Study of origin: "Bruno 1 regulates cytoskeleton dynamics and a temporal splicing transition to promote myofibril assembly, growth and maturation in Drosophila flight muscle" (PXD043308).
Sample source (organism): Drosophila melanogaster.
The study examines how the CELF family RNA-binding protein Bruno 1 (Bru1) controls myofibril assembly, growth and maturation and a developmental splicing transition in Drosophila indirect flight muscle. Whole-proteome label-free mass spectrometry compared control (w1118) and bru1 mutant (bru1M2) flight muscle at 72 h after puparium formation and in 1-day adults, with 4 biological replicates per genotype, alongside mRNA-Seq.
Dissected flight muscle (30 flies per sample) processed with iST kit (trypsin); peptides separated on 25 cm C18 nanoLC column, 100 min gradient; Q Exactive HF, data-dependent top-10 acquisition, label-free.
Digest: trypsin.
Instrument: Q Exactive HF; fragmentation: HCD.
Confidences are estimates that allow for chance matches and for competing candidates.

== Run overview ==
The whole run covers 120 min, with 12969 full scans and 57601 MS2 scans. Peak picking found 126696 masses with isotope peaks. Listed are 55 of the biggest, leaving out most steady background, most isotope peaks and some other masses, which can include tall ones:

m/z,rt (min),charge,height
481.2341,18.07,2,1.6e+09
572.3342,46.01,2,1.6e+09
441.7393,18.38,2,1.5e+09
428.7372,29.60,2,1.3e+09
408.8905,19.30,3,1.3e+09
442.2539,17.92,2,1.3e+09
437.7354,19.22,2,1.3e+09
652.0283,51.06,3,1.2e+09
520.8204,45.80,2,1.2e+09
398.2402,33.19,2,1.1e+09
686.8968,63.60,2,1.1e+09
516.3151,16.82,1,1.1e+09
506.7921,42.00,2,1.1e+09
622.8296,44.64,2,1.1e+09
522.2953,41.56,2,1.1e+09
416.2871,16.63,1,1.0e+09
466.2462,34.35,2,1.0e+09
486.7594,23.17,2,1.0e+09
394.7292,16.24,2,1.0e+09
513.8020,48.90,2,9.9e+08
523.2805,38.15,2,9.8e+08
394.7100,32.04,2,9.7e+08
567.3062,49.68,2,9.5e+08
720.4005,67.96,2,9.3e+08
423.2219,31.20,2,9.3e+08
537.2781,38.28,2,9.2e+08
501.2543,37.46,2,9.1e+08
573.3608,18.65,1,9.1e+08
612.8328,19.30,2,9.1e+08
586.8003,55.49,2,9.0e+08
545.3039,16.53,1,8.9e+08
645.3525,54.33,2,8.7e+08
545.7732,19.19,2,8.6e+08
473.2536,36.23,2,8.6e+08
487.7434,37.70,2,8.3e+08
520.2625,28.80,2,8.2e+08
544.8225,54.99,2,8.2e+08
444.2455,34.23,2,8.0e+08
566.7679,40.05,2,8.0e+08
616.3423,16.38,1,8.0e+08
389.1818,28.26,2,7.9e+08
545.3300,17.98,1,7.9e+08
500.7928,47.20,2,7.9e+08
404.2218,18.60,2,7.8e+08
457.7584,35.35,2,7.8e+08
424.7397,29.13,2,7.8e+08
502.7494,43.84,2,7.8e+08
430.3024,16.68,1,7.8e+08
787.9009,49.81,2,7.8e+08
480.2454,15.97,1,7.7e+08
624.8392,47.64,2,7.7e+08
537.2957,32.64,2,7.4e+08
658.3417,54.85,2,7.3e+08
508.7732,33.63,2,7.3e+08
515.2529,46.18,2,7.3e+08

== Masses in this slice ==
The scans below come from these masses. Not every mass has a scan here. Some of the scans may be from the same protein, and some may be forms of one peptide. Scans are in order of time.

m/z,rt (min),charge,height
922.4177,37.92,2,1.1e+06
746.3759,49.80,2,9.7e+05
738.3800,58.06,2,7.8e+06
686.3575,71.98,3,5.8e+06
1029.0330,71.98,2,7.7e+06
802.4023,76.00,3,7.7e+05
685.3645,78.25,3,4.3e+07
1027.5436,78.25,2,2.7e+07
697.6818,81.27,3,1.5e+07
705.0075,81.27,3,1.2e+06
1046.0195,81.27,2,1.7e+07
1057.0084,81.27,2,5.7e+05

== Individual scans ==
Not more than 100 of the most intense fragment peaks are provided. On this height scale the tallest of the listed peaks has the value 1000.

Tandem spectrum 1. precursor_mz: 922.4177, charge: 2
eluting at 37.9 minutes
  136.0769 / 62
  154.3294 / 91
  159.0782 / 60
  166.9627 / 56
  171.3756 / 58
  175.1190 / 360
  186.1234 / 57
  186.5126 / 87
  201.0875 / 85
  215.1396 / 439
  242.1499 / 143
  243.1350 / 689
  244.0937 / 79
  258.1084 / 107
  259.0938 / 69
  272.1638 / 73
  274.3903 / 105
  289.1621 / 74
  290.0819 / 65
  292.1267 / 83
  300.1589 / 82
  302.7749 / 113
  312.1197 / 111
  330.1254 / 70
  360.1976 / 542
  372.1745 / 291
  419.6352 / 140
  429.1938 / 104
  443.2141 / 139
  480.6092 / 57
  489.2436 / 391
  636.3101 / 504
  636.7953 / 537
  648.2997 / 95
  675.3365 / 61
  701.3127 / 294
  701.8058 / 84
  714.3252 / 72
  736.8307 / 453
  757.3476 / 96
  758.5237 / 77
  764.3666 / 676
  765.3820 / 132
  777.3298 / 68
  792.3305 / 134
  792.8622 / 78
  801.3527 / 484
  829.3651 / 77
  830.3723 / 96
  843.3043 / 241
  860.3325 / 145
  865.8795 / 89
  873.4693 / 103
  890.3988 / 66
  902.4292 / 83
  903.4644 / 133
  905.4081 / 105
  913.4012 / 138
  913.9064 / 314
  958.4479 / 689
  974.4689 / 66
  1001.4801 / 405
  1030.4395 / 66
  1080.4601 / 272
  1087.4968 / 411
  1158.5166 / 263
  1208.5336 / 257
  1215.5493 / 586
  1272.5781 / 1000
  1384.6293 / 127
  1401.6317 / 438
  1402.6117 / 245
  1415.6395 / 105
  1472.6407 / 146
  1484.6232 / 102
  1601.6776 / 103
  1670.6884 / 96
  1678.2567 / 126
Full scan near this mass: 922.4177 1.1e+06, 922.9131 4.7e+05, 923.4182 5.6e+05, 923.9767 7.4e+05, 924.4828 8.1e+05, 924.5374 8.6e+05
Annotation:
m/z 175.1190: y1+
m/z 289.1621: y2+
m/z 360.1976: y3+
m/z 489.2436: y4+
m/z 636.3101: y5+
m/z 764.3666: y6+
m/z 958.4479: y7+
m/z 1087.4968: y8+
m/z 1158.5166: y9+
m/z 1215.5493: y10+
m/z 1272.5781: y11+
m/z 636.7953: y11++
m/z 1401.6317: y12+
m/z 701.3127: y12++
m/z 1472.6407: y13+
m/z 736.8307: y13++
m/z 1601.6776: y14+
m/z 801.3527: y14++
m/z 865.8795: y15++
m/z 243.1350: b2+
m/z 372.1745: b3+
m/z 443.2141: b4+
m/z 757.3476: b8+
m/z 1080.4601: b10+
m/z 1208.5336: b11+
m/z 1484.6232: b13+
m/z 792.3305: y14-H2O++
m/z 215.1396: a2+
m/z 913.4012: parent-H2O++
m/z 913.9064: parent-NH3++
m/z 201.0875: int. EA
m/z 244.0937: int. EGG
m/z 258.1084: int. AEG
m/z 259.0938: int. EE
Peptide: LEEAEGGAEH(+57.02)QFEANR
Assignment confidence: 90%
Protein: Paramyosin, long form (Prm, P35415)

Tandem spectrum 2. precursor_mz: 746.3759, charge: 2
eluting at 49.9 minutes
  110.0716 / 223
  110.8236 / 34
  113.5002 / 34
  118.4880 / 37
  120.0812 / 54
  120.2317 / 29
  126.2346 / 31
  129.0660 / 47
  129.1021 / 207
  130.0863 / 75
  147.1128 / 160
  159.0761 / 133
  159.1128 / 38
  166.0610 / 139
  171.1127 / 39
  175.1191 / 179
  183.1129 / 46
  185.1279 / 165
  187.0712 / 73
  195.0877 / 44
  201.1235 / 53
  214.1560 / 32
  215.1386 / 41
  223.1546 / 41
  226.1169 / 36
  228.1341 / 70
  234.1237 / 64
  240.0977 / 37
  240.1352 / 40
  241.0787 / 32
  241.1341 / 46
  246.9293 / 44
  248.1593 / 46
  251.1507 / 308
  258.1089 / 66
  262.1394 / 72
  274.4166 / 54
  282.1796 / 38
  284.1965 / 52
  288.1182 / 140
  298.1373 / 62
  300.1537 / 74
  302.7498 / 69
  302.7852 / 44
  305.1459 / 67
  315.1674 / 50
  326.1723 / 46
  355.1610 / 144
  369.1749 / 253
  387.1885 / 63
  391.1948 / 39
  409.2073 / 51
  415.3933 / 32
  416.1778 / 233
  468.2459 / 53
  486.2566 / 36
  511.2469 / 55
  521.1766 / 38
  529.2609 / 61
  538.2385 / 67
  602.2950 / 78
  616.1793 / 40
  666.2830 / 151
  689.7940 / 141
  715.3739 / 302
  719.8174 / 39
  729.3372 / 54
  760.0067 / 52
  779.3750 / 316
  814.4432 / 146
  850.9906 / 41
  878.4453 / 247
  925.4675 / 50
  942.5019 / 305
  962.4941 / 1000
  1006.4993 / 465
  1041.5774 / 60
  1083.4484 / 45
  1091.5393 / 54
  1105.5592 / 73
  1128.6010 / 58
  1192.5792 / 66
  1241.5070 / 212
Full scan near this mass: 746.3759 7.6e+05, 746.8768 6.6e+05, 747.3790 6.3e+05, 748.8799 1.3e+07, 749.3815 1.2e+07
Annotation:
m/z 175.1191: y1+
m/z 391.1948: y3+
m/z 538.2385: y4+
m/z 666.2830: y5+
m/z 779.3750: y6+
m/z 878.4453: y7+
m/z 1006.4993: y8+
m/z 1105.5592: y9+
m/z 1192.5792: y10+
m/z 187.0712: b2+
m/z 300.1537: b3+
m/z 387.1885: b4+
m/z 486.2566: b5+
m/z 715.3739: y6-CH4SO+
m/z 814.4432: y7-CH4SO+
m/z 942.5019: y8-CH4SO+
m/z 1128.6010: y10-CH4SO+
m/z 369.1749: b4-H2O+
m/z 468.2459: b5-H2O+
m/z 159.0761: a2+
m/z 315.1674: int. SVQ
Peptide: ADLSVQVIQM(+15.99)SER
Assignment confidence: 99%
Protein: Paramyosin, long form (Prm, P35415)

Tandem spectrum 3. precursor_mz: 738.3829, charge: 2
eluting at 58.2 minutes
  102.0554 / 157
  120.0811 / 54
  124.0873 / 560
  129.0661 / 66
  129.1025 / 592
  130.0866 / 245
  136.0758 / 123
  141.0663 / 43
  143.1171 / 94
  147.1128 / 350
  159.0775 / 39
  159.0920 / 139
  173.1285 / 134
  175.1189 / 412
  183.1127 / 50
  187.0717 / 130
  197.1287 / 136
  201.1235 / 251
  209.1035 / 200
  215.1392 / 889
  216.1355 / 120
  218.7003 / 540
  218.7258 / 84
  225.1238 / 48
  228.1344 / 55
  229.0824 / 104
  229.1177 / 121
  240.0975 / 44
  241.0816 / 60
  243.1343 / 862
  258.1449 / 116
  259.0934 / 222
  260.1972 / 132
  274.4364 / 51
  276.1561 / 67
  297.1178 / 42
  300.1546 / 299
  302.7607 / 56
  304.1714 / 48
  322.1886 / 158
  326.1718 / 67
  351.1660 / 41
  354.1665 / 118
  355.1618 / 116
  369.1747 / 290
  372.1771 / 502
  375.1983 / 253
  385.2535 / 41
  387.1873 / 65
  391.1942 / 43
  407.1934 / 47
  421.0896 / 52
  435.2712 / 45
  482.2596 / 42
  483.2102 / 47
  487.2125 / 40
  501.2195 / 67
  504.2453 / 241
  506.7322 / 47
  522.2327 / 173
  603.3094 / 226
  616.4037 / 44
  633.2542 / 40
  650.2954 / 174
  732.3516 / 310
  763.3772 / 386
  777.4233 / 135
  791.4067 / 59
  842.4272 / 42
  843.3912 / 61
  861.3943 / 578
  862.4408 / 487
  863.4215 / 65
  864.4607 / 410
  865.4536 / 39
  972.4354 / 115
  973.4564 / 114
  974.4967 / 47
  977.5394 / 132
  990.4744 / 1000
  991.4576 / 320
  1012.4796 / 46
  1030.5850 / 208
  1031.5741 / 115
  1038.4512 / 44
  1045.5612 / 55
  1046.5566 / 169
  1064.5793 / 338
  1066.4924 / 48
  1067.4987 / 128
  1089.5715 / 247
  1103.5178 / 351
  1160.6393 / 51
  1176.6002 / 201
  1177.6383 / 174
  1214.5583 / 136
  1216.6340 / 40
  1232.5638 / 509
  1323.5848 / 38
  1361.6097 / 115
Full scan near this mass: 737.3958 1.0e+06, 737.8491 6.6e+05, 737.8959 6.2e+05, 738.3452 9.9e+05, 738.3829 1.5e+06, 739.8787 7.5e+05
Relative to scan 2, the neutral mass is about 15.99 Da lighter. Recurring here: scan 2's b2+, b3+, b4+, y1+ and y3+. Moved by the same mass: that scan's y5+ to 650.2954, y6+ to 763.3772, y7+ to 862.4408, y9+ to 1089.5715, y10+ to 1176.6002.
Annotation:
m/z 175.1189: y1+
m/z 391.1942: y3+
m/z 522.2327: y4+
m/z 650.2954: y5+
m/z 763.3772: y6+
m/z 862.4408: y7+
m/z 1089.5715: y9+
m/z 1176.6002: y10+
m/z 187.0717: b2+
m/z 300.1546: b3+
m/z 387.1873: b4+
m/z 369.1747: b4-H2O+
m/z 159.0775: a2+
m/z 102.0554: immonium E
Peptide: ADLSVQVIQMSER
Assignment confidence: 99%
Protein: Paramyosin, long form (Prm, P35415)
Probable second peptide in the scan: IEELEEEVEAER/2 at m/z 737.85, with b2+ 243.1343, b3+ 372.1771, y3+ 375.1983, y5+ 603.3094, y6+ 732.3516, y7+ 861.3943, y9+ 1103.5178, y10+ 1232.5638, y11+ 1361.6097

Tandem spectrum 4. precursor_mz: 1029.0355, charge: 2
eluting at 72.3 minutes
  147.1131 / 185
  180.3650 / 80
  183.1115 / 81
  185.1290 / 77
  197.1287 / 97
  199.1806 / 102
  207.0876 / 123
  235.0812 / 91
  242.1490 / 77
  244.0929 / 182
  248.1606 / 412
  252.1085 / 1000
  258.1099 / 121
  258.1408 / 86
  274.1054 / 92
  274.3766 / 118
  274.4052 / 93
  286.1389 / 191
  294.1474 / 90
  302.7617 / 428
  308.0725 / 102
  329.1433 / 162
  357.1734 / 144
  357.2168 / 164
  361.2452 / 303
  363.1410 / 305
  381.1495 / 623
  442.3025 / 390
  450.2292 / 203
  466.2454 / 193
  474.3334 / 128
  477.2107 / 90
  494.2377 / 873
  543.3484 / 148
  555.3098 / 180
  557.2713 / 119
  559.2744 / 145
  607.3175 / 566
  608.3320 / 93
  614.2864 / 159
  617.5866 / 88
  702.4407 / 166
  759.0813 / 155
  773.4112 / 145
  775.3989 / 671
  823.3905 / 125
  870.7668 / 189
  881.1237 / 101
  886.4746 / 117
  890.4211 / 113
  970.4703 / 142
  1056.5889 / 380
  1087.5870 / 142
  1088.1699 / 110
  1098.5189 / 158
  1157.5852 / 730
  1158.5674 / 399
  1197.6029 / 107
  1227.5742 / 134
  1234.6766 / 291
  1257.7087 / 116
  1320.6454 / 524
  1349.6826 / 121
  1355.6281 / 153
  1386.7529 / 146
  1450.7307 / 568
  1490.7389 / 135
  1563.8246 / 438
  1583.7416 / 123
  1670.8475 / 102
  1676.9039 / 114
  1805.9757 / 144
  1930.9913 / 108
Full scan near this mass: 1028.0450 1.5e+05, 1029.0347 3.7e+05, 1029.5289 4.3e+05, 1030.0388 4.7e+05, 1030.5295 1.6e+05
Annotation:
m/z 147.1131: y1+
m/z 248.1606: y2+
m/z 361.2452: y3+
m/z 474.3334: y4+
m/z 702.4407: y6+
m/z 1087.5870: y9+
m/z 1234.6766: y10+
m/z 1349.6826: y11+
m/z 1450.7307: y12+
m/z 1563.8246: y13+
m/z 1676.9039: y14+
m/z 1805.9757: y15+
m/z 252.1085: b2+
m/z 381.1495: b3+
m/z 494.2377: b4+
m/z 607.3175: b5+
m/z 823.3905: b7+
m/z 970.4703: b8+
m/z 1098.5189: b9+
m/z 1227.5742: b10+
m/z 614.2864: b10++
m/z 1355.6281: b11+
m/z 1583.7416: b13+
m/z 773.4112: y13-H2O++
m/z 235.0812: b2-NH3+
m/z 363.1410: b3-H2O+
m/z 477.2107: b4-NH3+
m/z 244.0929: int. NE
m/z 258.1099: int. QE
Peptide: HNEIITDFQEQVEILTK
Assignment confidence: 99%
Protein: Paramyosin, long form (Prm, P35415)

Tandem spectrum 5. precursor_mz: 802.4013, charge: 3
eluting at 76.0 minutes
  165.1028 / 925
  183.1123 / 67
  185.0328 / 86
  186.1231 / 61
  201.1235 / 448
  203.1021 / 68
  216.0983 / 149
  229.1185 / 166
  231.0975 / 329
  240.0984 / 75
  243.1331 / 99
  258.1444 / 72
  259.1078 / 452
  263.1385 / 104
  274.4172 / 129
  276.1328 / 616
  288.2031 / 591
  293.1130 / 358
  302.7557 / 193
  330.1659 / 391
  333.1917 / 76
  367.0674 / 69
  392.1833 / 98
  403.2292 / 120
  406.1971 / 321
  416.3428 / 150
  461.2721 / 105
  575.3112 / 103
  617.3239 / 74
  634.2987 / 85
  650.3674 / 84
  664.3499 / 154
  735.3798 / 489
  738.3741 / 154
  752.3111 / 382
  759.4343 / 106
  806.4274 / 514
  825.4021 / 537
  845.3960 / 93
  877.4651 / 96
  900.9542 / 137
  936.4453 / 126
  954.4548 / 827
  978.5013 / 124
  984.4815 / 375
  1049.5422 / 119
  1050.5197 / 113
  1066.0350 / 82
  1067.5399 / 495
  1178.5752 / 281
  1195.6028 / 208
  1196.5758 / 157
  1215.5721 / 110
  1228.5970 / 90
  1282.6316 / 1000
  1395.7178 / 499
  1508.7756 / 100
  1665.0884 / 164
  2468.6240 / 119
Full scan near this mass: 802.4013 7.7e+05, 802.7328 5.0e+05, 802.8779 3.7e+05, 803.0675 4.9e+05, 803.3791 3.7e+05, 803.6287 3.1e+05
Annotation:
m/z 461.2721: y3+
m/z 575.3112: y4+
m/z 738.3741: y5+
m/z 825.4021: y6+
m/z 954.4548: y7+
m/z 1067.5399: y8+
m/z 1195.6028: y9+
m/z 1282.6316: y10+
m/z 1395.7178: y11+
m/z 1508.7756: y12+
m/z 900.9542: y14++
m/z 276.1328: b2+
m/z 258.1444: y2-H2O+
m/z 936.4453: y7-H2O+
m/z 1049.5422: y8-H2O+
m/z 1050.5197: y8-NH3+
m/z 1178.5752: y9-NH3+
m/z 259.1078: b2-NH3+
m/z 183.1123: int. LS-H2O
m/z 201.1235: int. LS
m/z 203.1021: int. TE-CO
m/z 216.0983: int. SQ
m/z 229.1185: int. EV
m/z 231.0975: int. TE
m/z 243.1331: int. EL
m/z 263.1385: int. VY
m/z 293.1130: int. YE
m/z 330.1659: int. TEV
m/z 392.1833: int. EVY
m/z 406.1971: int. YEL
Peptide: FQTEVYELLSQIESYNK(+57.02)EK
Assignment confidence: 70%
Protein: Paramyosin, long form (Prm, P35415), if the peptide is right

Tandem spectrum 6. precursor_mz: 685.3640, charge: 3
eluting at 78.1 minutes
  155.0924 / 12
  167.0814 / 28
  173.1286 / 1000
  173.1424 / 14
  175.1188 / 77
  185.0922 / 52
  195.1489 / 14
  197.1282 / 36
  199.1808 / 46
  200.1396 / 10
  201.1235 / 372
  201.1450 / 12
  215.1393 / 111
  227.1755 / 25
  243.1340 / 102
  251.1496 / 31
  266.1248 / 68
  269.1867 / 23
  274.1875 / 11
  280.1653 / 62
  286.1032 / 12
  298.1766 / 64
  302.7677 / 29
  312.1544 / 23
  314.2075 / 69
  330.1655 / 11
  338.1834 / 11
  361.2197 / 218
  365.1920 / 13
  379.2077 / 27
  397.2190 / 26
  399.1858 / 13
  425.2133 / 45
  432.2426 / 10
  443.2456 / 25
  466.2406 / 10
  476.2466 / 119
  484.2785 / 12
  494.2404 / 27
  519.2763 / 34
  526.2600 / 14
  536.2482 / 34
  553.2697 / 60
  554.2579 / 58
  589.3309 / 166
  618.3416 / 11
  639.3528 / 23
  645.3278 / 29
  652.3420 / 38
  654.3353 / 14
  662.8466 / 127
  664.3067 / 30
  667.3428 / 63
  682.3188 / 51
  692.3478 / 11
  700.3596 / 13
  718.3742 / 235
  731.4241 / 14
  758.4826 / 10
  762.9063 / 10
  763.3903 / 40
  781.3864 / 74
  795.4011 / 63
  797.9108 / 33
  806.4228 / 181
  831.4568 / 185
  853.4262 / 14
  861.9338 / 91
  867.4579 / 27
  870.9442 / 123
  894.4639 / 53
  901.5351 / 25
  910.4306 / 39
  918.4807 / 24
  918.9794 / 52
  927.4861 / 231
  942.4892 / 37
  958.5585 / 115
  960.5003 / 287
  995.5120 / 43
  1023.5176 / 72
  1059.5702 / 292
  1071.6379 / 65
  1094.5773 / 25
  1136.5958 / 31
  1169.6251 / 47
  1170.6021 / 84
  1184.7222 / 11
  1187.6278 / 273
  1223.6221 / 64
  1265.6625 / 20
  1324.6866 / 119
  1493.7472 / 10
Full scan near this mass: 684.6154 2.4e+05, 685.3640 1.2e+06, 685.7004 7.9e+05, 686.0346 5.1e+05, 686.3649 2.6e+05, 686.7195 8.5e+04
Annotation:
m/z 175.1188: y1+
m/z 274.1875: y2+
m/z 361.2197: y3+
m/z 476.2466: y4+
m/z 589.3309: y5+
m/z 718.3742: y6+
m/z 831.4568: y7+
m/z 960.5003: y8+
m/z 1059.5702: y9+
m/z 1187.6278: y10+
m/z 1324.6866: y11+
m/z 662.8466: y11++
m/z 762.9063: y13++
m/z 806.4228: y14++
m/z 870.9442: y15++
m/z 927.4861: y16++
m/z 201.1235: b2+
m/z 314.2075: b3+
m/z 443.2456: b4+
m/z 867.4579: b8+
m/z 995.5120: b9+
m/z 1094.5773: b10+
m/z 1223.6221: b11+
m/z 700.3596: y6-H2O+
m/z 942.4892: y8-H2O+
m/z 1169.6251: y10-H2O+
m/z 1170.6021: y10-NH3+
m/z 654.3353: y11-NH3++
m/z 797.9108: y14-NH3++
m/z 861.9338: y15-H2O++
m/z 918.4807: y16-H2O++
m/z 918.9794: y16-NH3++
m/z 173.1286: a2+
m/z 199.1808: int. LL-CO
m/z 215.1393: int. LE-CO
m/z 227.1755: int. LL
m/z 243.1340: int. LE
m/z 251.1496: int. LH
m/z 266.1248: int. HQ
m/z 312.1544: int. LES-H2O
m/z 330.1655: int. LES
m/z 338.1834: int. SLH
m/z 365.1920: int. HQV
m/z 379.2077: int. LHQ
m/z 425.2133: int. SSLH
m/z 466.2406: int. SLHQ
Peptide: SLLESSLHQVEIELDSVR
Assignment confidence: 99%
Protein: Paramyosin, long form (Prm, P35415)

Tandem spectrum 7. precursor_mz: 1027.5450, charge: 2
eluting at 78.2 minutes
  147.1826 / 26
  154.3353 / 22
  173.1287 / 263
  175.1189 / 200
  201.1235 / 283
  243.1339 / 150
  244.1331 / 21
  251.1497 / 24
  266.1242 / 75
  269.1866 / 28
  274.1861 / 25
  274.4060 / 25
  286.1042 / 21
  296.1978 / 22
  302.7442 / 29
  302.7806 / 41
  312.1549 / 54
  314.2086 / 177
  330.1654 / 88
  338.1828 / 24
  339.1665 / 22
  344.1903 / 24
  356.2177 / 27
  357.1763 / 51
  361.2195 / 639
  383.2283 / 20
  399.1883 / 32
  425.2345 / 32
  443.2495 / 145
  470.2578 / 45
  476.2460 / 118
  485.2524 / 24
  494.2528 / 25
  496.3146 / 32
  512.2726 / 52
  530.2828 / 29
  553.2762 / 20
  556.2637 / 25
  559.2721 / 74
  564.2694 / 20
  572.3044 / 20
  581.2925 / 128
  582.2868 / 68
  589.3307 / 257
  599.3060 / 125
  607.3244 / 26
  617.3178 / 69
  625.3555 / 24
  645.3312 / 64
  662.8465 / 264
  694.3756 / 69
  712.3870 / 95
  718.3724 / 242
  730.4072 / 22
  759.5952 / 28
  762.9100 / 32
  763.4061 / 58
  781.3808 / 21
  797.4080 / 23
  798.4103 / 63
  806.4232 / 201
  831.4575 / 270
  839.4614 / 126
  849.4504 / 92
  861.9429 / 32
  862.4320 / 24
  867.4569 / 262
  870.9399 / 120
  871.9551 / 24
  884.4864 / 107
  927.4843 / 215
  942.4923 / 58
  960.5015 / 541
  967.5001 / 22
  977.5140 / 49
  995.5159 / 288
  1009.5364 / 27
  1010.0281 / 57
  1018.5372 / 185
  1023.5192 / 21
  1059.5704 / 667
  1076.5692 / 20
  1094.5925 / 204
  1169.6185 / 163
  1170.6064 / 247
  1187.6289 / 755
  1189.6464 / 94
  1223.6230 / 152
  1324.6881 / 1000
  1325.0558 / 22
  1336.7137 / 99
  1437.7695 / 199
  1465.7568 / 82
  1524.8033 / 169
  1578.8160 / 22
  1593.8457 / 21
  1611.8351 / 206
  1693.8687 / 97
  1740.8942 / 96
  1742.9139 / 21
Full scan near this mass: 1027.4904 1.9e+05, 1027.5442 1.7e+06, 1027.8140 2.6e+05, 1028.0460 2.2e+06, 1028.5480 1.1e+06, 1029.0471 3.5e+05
Same neutral mass as scan 6, in a different charge state and at about the same time. Shared peaks include that scan's y9+, y10+, y11+, y11++, y13++, y14++, y15++ and y16++.
Annotation:
m/z 175.1189: y1+
m/z 274.1861: y2+
m/z 361.2195: y3+
m/z 476.2460: y4+
m/z 589.3307: y5+
m/z 718.3724: y6+
m/z 831.4575: y7+
m/z 960.5015: y8+
m/z 1059.5704: y9+
m/z 1187.6289: y10+
m/z 1324.6881: y11+
m/z 662.8465: y11++
m/z 1437.7695: y12+
m/z 1524.8033: y13+
m/z 762.9100: y13++
m/z 1611.8351: y14+
m/z 806.4232: y14++
m/z 870.9399: y15++
m/z 927.4843: y16++
m/z 201.1235: b2+
m/z 314.2086: b3+
m/z 443.2495: b4+
m/z 530.2828: b5+
m/z 617.3178: b6+
m/z 867.4569: b8+
m/z 995.5159: b9+
m/z 1094.5925: b10+
m/z 1223.6230: b11+
m/z 1336.7137: b12+
m/z 1465.7568: b13+
m/z 1693.8687: b15+
m/z 344.1903: y3-NH3+
m/z 572.3044: y5-NH3+
m/z 942.4923: y8-H2O+
m/z 1169.6185: y10-H2O+
m/z 1170.6064: y10-NH3+
m/z 797.4080: y14-H2O++
m/z 861.9429: y15-H2O++
m/z 862.4320: y15-NH3++
m/z 296.1978: b3-H2O+
m/z 512.2726: b5-H2O+
m/z 599.3060: b6-H2O+
m/z 712.3870: b7-H2O+
m/z 849.4504: b8-H2O+
m/z 977.5140: b9-H2O+
m/z 1076.5692: b10-H2O+
m/z 173.1287: a2+
m/z 839.4614: a8+
m/z 1018.5372: parent-H2O++
m/z 243.1339: int. LE
m/z 251.1497: int. LH
m/z 266.1242: int. HQ
m/z 312.1549: int. LES-H2O
m/z 330.1654: int. LES
m/z 338.1828: int. SLH
m/z 339.1665: int. QVE-H2O
m/z 356.2177: int. LLE
m/z 357.1763: int. QVE
m/z 470.2578: int. QVEI
m/z 763.4061: y13++ iso1
Peptide: SLLESSLHQVEIELDSVR
Assignment confidence: 99%
Protein: Paramyosin, long form (Prm, P35415)

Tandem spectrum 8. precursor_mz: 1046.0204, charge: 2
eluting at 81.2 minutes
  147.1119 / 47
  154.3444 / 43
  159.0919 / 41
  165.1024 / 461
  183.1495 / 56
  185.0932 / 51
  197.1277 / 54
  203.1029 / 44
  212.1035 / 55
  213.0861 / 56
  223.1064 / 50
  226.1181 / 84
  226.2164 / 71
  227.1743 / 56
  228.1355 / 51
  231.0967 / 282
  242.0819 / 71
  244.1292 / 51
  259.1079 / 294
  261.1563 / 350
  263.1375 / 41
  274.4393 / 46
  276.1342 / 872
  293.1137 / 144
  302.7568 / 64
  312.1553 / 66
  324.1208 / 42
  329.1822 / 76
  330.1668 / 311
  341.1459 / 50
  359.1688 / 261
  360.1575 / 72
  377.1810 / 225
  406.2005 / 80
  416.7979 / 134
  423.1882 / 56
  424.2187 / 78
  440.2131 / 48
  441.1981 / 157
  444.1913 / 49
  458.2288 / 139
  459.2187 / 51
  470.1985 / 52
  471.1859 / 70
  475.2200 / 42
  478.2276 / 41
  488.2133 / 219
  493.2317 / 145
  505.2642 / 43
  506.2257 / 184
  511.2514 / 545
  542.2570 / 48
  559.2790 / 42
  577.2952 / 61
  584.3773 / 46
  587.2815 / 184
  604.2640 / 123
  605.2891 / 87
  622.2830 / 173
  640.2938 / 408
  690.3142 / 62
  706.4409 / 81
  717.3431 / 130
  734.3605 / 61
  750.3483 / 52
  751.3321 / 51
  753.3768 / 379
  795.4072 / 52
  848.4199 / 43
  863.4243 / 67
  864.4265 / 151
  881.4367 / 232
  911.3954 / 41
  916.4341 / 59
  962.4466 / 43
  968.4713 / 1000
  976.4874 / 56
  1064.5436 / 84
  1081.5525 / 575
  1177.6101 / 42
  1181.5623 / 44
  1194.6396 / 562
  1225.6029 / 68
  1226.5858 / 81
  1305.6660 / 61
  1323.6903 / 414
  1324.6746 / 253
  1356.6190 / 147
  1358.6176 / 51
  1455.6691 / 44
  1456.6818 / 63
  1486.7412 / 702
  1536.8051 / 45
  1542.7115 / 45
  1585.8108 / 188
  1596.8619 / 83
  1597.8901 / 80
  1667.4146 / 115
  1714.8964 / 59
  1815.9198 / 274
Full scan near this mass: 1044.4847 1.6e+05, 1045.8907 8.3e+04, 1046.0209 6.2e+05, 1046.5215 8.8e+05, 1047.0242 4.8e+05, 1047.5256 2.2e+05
Annotation:
m/z 147.1119: y1+
m/z 261.1563: y2+
m/z 424.2187: y3+
m/z 511.2514: y4+
m/z 640.2938: y5+
m/z 753.3768: y6+
m/z 881.4367: y7+
m/z 968.4713: y8+
m/z 1081.5525: y9+
m/z 1194.6396: y10+
m/z 1323.6903: y11+
m/z 1486.7412: y12+
m/z 1585.8108: y13+
m/z 1815.9198: y15+
m/z 276.1342: b2+
m/z 377.1810: b3+
m/z 506.2257: b4+
m/z 605.2891: b5+
m/z 244.1292: y2-NH3+
m/z 622.2830: y5-H2O+
m/z 863.4243: y7-H2O+
m/z 1177.6101: y10-NH3+
m/z 1305.6660: y11-H2O+
m/z 259.1079: b2-NH3+
m/z 359.1688: b3-H2O+
m/z 360.1575: b3-NH3+
m/z 488.2133: b4-H2O+
m/z 587.2815: b5-H2O+
m/z 750.3483: b6-H2O+
m/z 751.3321: b6-NH3+
m/z 478.2276: a4+
m/z 577.2952: a5+
m/z 203.1029: int. TE-CO
m/z 213.0861: int. TE-H2O
m/z 227.1743: int. LL
m/z 231.0967: int. TE
m/z 263.1375: int. VY
m/z 293.1137: int. YE
m/z 312.1553: int. TEV-H2O
m/z 329.1822: int. LSQ
m/z 330.1668: int. TEV
m/z 406.2005: int. YEL
m/z 493.2317: int. TEVY
m/z 505.2642: int. VYEL
Peptide: FQTEVYELLSQIESYNK
Assignment confidence: 99%
Protein: Paramyosin, long form (Prm, P35415)

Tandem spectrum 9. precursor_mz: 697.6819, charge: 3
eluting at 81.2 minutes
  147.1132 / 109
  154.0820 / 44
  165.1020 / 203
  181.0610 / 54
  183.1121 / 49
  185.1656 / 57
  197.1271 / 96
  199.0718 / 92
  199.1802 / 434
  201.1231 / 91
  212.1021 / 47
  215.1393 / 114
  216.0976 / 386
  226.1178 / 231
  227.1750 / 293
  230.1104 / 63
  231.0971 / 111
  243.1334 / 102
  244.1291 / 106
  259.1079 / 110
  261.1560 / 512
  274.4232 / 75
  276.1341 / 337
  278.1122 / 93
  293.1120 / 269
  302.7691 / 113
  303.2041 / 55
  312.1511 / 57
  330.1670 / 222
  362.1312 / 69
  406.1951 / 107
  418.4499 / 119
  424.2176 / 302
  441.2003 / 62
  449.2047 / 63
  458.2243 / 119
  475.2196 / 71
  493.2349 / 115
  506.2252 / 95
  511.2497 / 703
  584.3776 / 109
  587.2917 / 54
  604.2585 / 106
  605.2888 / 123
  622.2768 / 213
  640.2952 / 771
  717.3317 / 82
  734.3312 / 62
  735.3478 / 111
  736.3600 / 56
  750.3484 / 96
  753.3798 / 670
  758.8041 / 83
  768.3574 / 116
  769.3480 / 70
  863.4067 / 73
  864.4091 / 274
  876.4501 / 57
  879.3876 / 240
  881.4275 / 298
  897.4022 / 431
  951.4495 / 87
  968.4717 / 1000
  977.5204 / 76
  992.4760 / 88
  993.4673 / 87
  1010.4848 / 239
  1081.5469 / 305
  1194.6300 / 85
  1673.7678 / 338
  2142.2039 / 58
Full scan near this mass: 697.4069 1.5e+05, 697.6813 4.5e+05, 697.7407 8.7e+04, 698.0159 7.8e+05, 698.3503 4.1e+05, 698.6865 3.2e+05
Same neutral mass as scan 8, at another charge and at about the same time. The peaks in common include that scan's y3+, y4+, y5+, y6+, y7+, y8+, y9+ and y10+.
Annotation:
m/z 147.1132: y1+
m/z 261.1560: y2+
m/z 424.2176: y3+
m/z 511.2497: y4+
m/z 640.2952: y5+
m/z 753.3798: y6+
m/z 881.4275: y7+
m/z 968.4717: y8+
m/z 1081.5469: y9+
m/z 1194.6300: y10+
m/z 276.1341: b2+
m/z 506.2252: b4+
m/z 605.2888: b5+
m/z 768.3574: b6+
m/z 897.4022: b7+
m/z 1010.4848: b8+
m/z 244.1291: y2-NH3+
m/z 493.2349: y4-H2O+
m/z 622.2768: y5-H2O+
m/z 736.3600: y6-NH3+
m/z 864.4091: y7-NH3+
m/z 951.4495: y8-NH3+
m/z 259.1079: b2-NH3+
m/z 587.2917: b5-H2O+
m/z 750.3484: b6-H2O+
m/z 879.3876: b7-H2O+
m/z 992.4760: b8-H2O+
m/z 993.4673: b8-NH3+
m/z 183.1121: int. LS-H2O
m/z 199.1802: int. LL-CO
m/z 201.1231: int. LS
m/z 215.1393: int. EL-CO
m/z 216.0976: int. SQ
m/z 227.1750: int. LL
m/z 231.0971: int. TE
m/z 243.1334: int. EL
m/z 278.1122: int. YN
m/z 293.1120: int. YE
m/z 330.1670: int. TEV
m/z 406.1951: int. YEL
m/z 458.2243: int. QTEV
Peptide: FQTEVYELLSQIESYNK
Assignment confidence: 99%
Protein: Paramyosin, long form (Prm, P35415)

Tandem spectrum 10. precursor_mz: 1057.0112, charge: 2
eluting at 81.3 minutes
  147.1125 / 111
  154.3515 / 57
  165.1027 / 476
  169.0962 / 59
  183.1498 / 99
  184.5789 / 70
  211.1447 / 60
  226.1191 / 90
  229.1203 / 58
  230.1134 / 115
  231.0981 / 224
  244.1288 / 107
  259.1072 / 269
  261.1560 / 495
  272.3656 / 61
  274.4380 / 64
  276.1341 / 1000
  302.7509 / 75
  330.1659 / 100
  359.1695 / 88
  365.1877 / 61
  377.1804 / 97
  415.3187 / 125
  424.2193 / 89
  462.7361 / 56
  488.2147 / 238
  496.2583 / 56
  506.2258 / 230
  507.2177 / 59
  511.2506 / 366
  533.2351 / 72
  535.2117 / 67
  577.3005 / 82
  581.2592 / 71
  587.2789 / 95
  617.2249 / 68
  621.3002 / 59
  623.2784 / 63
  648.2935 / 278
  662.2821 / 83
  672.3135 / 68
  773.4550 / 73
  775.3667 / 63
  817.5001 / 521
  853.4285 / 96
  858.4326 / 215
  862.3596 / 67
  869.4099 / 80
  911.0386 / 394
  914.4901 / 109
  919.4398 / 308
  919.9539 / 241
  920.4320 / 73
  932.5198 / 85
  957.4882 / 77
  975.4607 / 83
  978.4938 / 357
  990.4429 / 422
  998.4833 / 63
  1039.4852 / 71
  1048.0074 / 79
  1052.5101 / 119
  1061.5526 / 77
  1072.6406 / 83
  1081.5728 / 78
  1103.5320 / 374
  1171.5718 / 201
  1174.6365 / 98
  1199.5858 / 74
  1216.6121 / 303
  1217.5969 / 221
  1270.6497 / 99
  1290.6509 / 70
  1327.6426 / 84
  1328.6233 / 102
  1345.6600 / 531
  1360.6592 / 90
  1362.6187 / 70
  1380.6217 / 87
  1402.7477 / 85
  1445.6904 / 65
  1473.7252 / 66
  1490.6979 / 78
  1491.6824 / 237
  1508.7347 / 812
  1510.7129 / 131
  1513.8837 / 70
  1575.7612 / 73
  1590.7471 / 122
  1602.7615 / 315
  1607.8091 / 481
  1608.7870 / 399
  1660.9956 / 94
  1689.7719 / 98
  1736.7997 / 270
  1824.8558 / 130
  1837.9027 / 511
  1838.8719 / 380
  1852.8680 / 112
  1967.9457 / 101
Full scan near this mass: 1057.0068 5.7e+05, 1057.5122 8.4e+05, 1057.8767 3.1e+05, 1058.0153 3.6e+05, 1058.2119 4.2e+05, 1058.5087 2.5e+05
Relative to scan 8, the neutral mass is about 21.98 Da heavier. Shared peaks include that scan's b2+, b3+, b4+, y1+, y2+, y3+ and y4+. Shifted by that mass: that scan's y5+ to 662.2821, y6+ to 775.3667, y8+ to 990.4429, y9+ to 1103.5320, y10+ to 1216.6121.
Annotation:
m/z 147.1125: y1+
m/z 261.1560: y2+
m/z 424.2193: y3+
m/z 511.2506: y4+
m/z 662.2821: y5+
m/z 775.3667: y6+
m/z 990.4429: y8+
m/z 1103.5320: y9+
m/z 1216.6121: y10+
m/z 1345.6600: y11+
m/z 1508.7347: y12+
m/z 1607.8091: y13+
m/z 1837.9027: y15+
m/z 919.4398: y15++
m/z 276.1341: b2+
m/z 377.1804: b3+
m/z 506.2258: b4+
m/z 1602.7615: b13+
m/z 1689.7719: b14+
m/z 1852.8680: b15+
m/z 244.1288: y2-NH3+
m/z 1199.5858: y10-NH3+
m/z 1327.6426: y11-H2O+
m/z 1328.6233: y11-NH3+
m/z 1490.6979: y12-H2O+
m/z 1491.6824: y12-NH3+
m/z 1590.7471: y13-NH3+
m/z 259.1072: b2-NH3+
m/z 359.1695: b3-H2O+
m/z 488.2147: b4-H2O+
m/z 587.2789: b5-H2O+
m/z 1824.8558: a15+
m/z 1048.0074: parent-H2O++
m/z 229.1203: int. EV
m/z 230.1134: int. QT
m/z 231.0981: int. TE
m/z 330.1659: int. TEV
Peptide: FQTEVYELLSQIESYNK with a sodium ion in place of a proton (+21.982 Da); the site is not settled
Assignment confidence: 90%
Protein: Paramyosin, long form (Prm, P35415)

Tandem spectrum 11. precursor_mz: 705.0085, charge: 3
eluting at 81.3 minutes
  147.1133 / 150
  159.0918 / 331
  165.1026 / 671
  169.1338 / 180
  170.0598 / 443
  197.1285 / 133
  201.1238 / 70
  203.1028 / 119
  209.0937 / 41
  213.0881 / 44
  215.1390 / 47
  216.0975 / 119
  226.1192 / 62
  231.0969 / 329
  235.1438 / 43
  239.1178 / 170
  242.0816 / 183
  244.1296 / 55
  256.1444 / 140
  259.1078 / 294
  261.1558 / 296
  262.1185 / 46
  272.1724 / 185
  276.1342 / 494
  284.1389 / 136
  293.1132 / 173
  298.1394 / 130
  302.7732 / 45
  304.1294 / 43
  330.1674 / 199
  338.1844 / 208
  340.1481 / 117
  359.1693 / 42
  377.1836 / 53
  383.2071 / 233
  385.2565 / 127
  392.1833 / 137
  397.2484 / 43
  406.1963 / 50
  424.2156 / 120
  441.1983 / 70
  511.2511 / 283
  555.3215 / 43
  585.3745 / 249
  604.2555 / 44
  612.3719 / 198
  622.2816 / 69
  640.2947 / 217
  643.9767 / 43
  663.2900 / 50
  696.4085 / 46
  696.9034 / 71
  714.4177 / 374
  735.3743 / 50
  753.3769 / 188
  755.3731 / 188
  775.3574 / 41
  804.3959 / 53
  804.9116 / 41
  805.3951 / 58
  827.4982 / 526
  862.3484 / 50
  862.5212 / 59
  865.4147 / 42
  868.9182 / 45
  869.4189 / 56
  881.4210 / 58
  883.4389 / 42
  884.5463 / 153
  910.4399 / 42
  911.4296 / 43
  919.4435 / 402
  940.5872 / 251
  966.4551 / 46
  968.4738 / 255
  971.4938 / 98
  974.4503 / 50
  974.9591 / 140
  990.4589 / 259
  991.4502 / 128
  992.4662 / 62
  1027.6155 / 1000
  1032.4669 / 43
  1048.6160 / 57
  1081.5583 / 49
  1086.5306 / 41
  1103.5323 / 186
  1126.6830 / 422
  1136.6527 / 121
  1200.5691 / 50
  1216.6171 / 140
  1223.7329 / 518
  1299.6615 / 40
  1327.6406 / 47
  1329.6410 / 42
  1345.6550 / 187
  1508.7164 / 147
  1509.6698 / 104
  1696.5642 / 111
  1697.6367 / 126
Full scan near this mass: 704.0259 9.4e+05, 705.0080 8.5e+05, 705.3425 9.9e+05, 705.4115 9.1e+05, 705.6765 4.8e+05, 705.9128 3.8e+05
Same neutral mass as scan 10, at another charge and at about the same time. A modification may sit on another residue here, which would move the fragments between the two sites. Shared peaks include scan 10's b3+, y1+, y2+, y3+, y4+, y11+, y12+ and y15++.
Annotation:
m/z 147.1133: y1+
m/z 261.1558: y2+
m/z 424.2156: y3+
m/z 511.2511: y4+
m/z 640.2947: y5+
m/z 753.3769: y6+
m/z 881.4210: y7+
m/z 968.4738: y8+
m/z 1081.5583: y9+
m/z 1345.6550: y11+
m/z 1508.7164: y12+
m/z 804.3959: y13++
m/z 868.9182: y14++
m/z 919.4435: y15++
m/z 276.1342: b2+
m/z 377.1836: b3+
m/z 1032.4669: b8+
m/z 244.1296: y2-NH3+
m/z 622.2816: y5-H2O+
m/z 735.3743: y6-H2O+
m/z 1327.6406: y11-H2O+
m/z 910.4399: y15-H2O++
m/z 974.4503: y16-H2O++
m/z 974.9591: y16-NH3++
m/z 259.1078: b2-NH3+
m/z 359.1693: b3-H2O+
m/z 330.1674: int. TEV
m/z 392.1833: int. EVY
m/z 869.4189: y14++ iso1
Peptide: FQTEVYELLSQIESYNK, carrying a sodium ion in place of a proton (+21.982 Da) at an undetermined site
Assignment confidence: 90%
Protein: Paramyosin, long form (Prm, P35415)

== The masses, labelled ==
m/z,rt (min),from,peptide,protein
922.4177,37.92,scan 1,LEEAEGGAEH(+57.02)QFEANR,Prm
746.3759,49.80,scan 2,ADLSVQVIQM(+15.99)SER,Prm
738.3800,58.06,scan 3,ADLSVQVIQMSER,Prm
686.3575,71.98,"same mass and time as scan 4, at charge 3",HNEIITDFQEQVEILTK,Prm
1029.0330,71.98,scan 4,HNEIITDFQEQVEILTK,Prm
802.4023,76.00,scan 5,FQTEVYELLSQIESYNK(+57.02)EK (uncertain),"Prm, if the peptide is right"
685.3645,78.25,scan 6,SLLESSLHQVEIELDSVR,Prm
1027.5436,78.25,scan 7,SLLESSLHQVEIELDSVR,Prm
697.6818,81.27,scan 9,FQTEVYELLSQIESYNK,Prm
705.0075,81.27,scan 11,FQTEVYELLSQIESYNK + a sodium ion in place of a proton (+21.982 Da) (site open),Prm
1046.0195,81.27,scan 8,FQTEVYELLSQIESYNK,Prm
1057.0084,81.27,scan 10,FQTEVYELLSQIESYNK with a sodium ion in place of a proton (+21.982 Da) (unlocalised),Prm

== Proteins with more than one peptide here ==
- Scans 1, 2, 3, 4, 6, 7, 8, 9, 10 and 11: 5 peptides of Paramyosin, long form (Prm, P35415). These scans cover residues 66-94, 125-141, 153-169 and 256-273 of its 879 residues. Scan 5 may belong here too.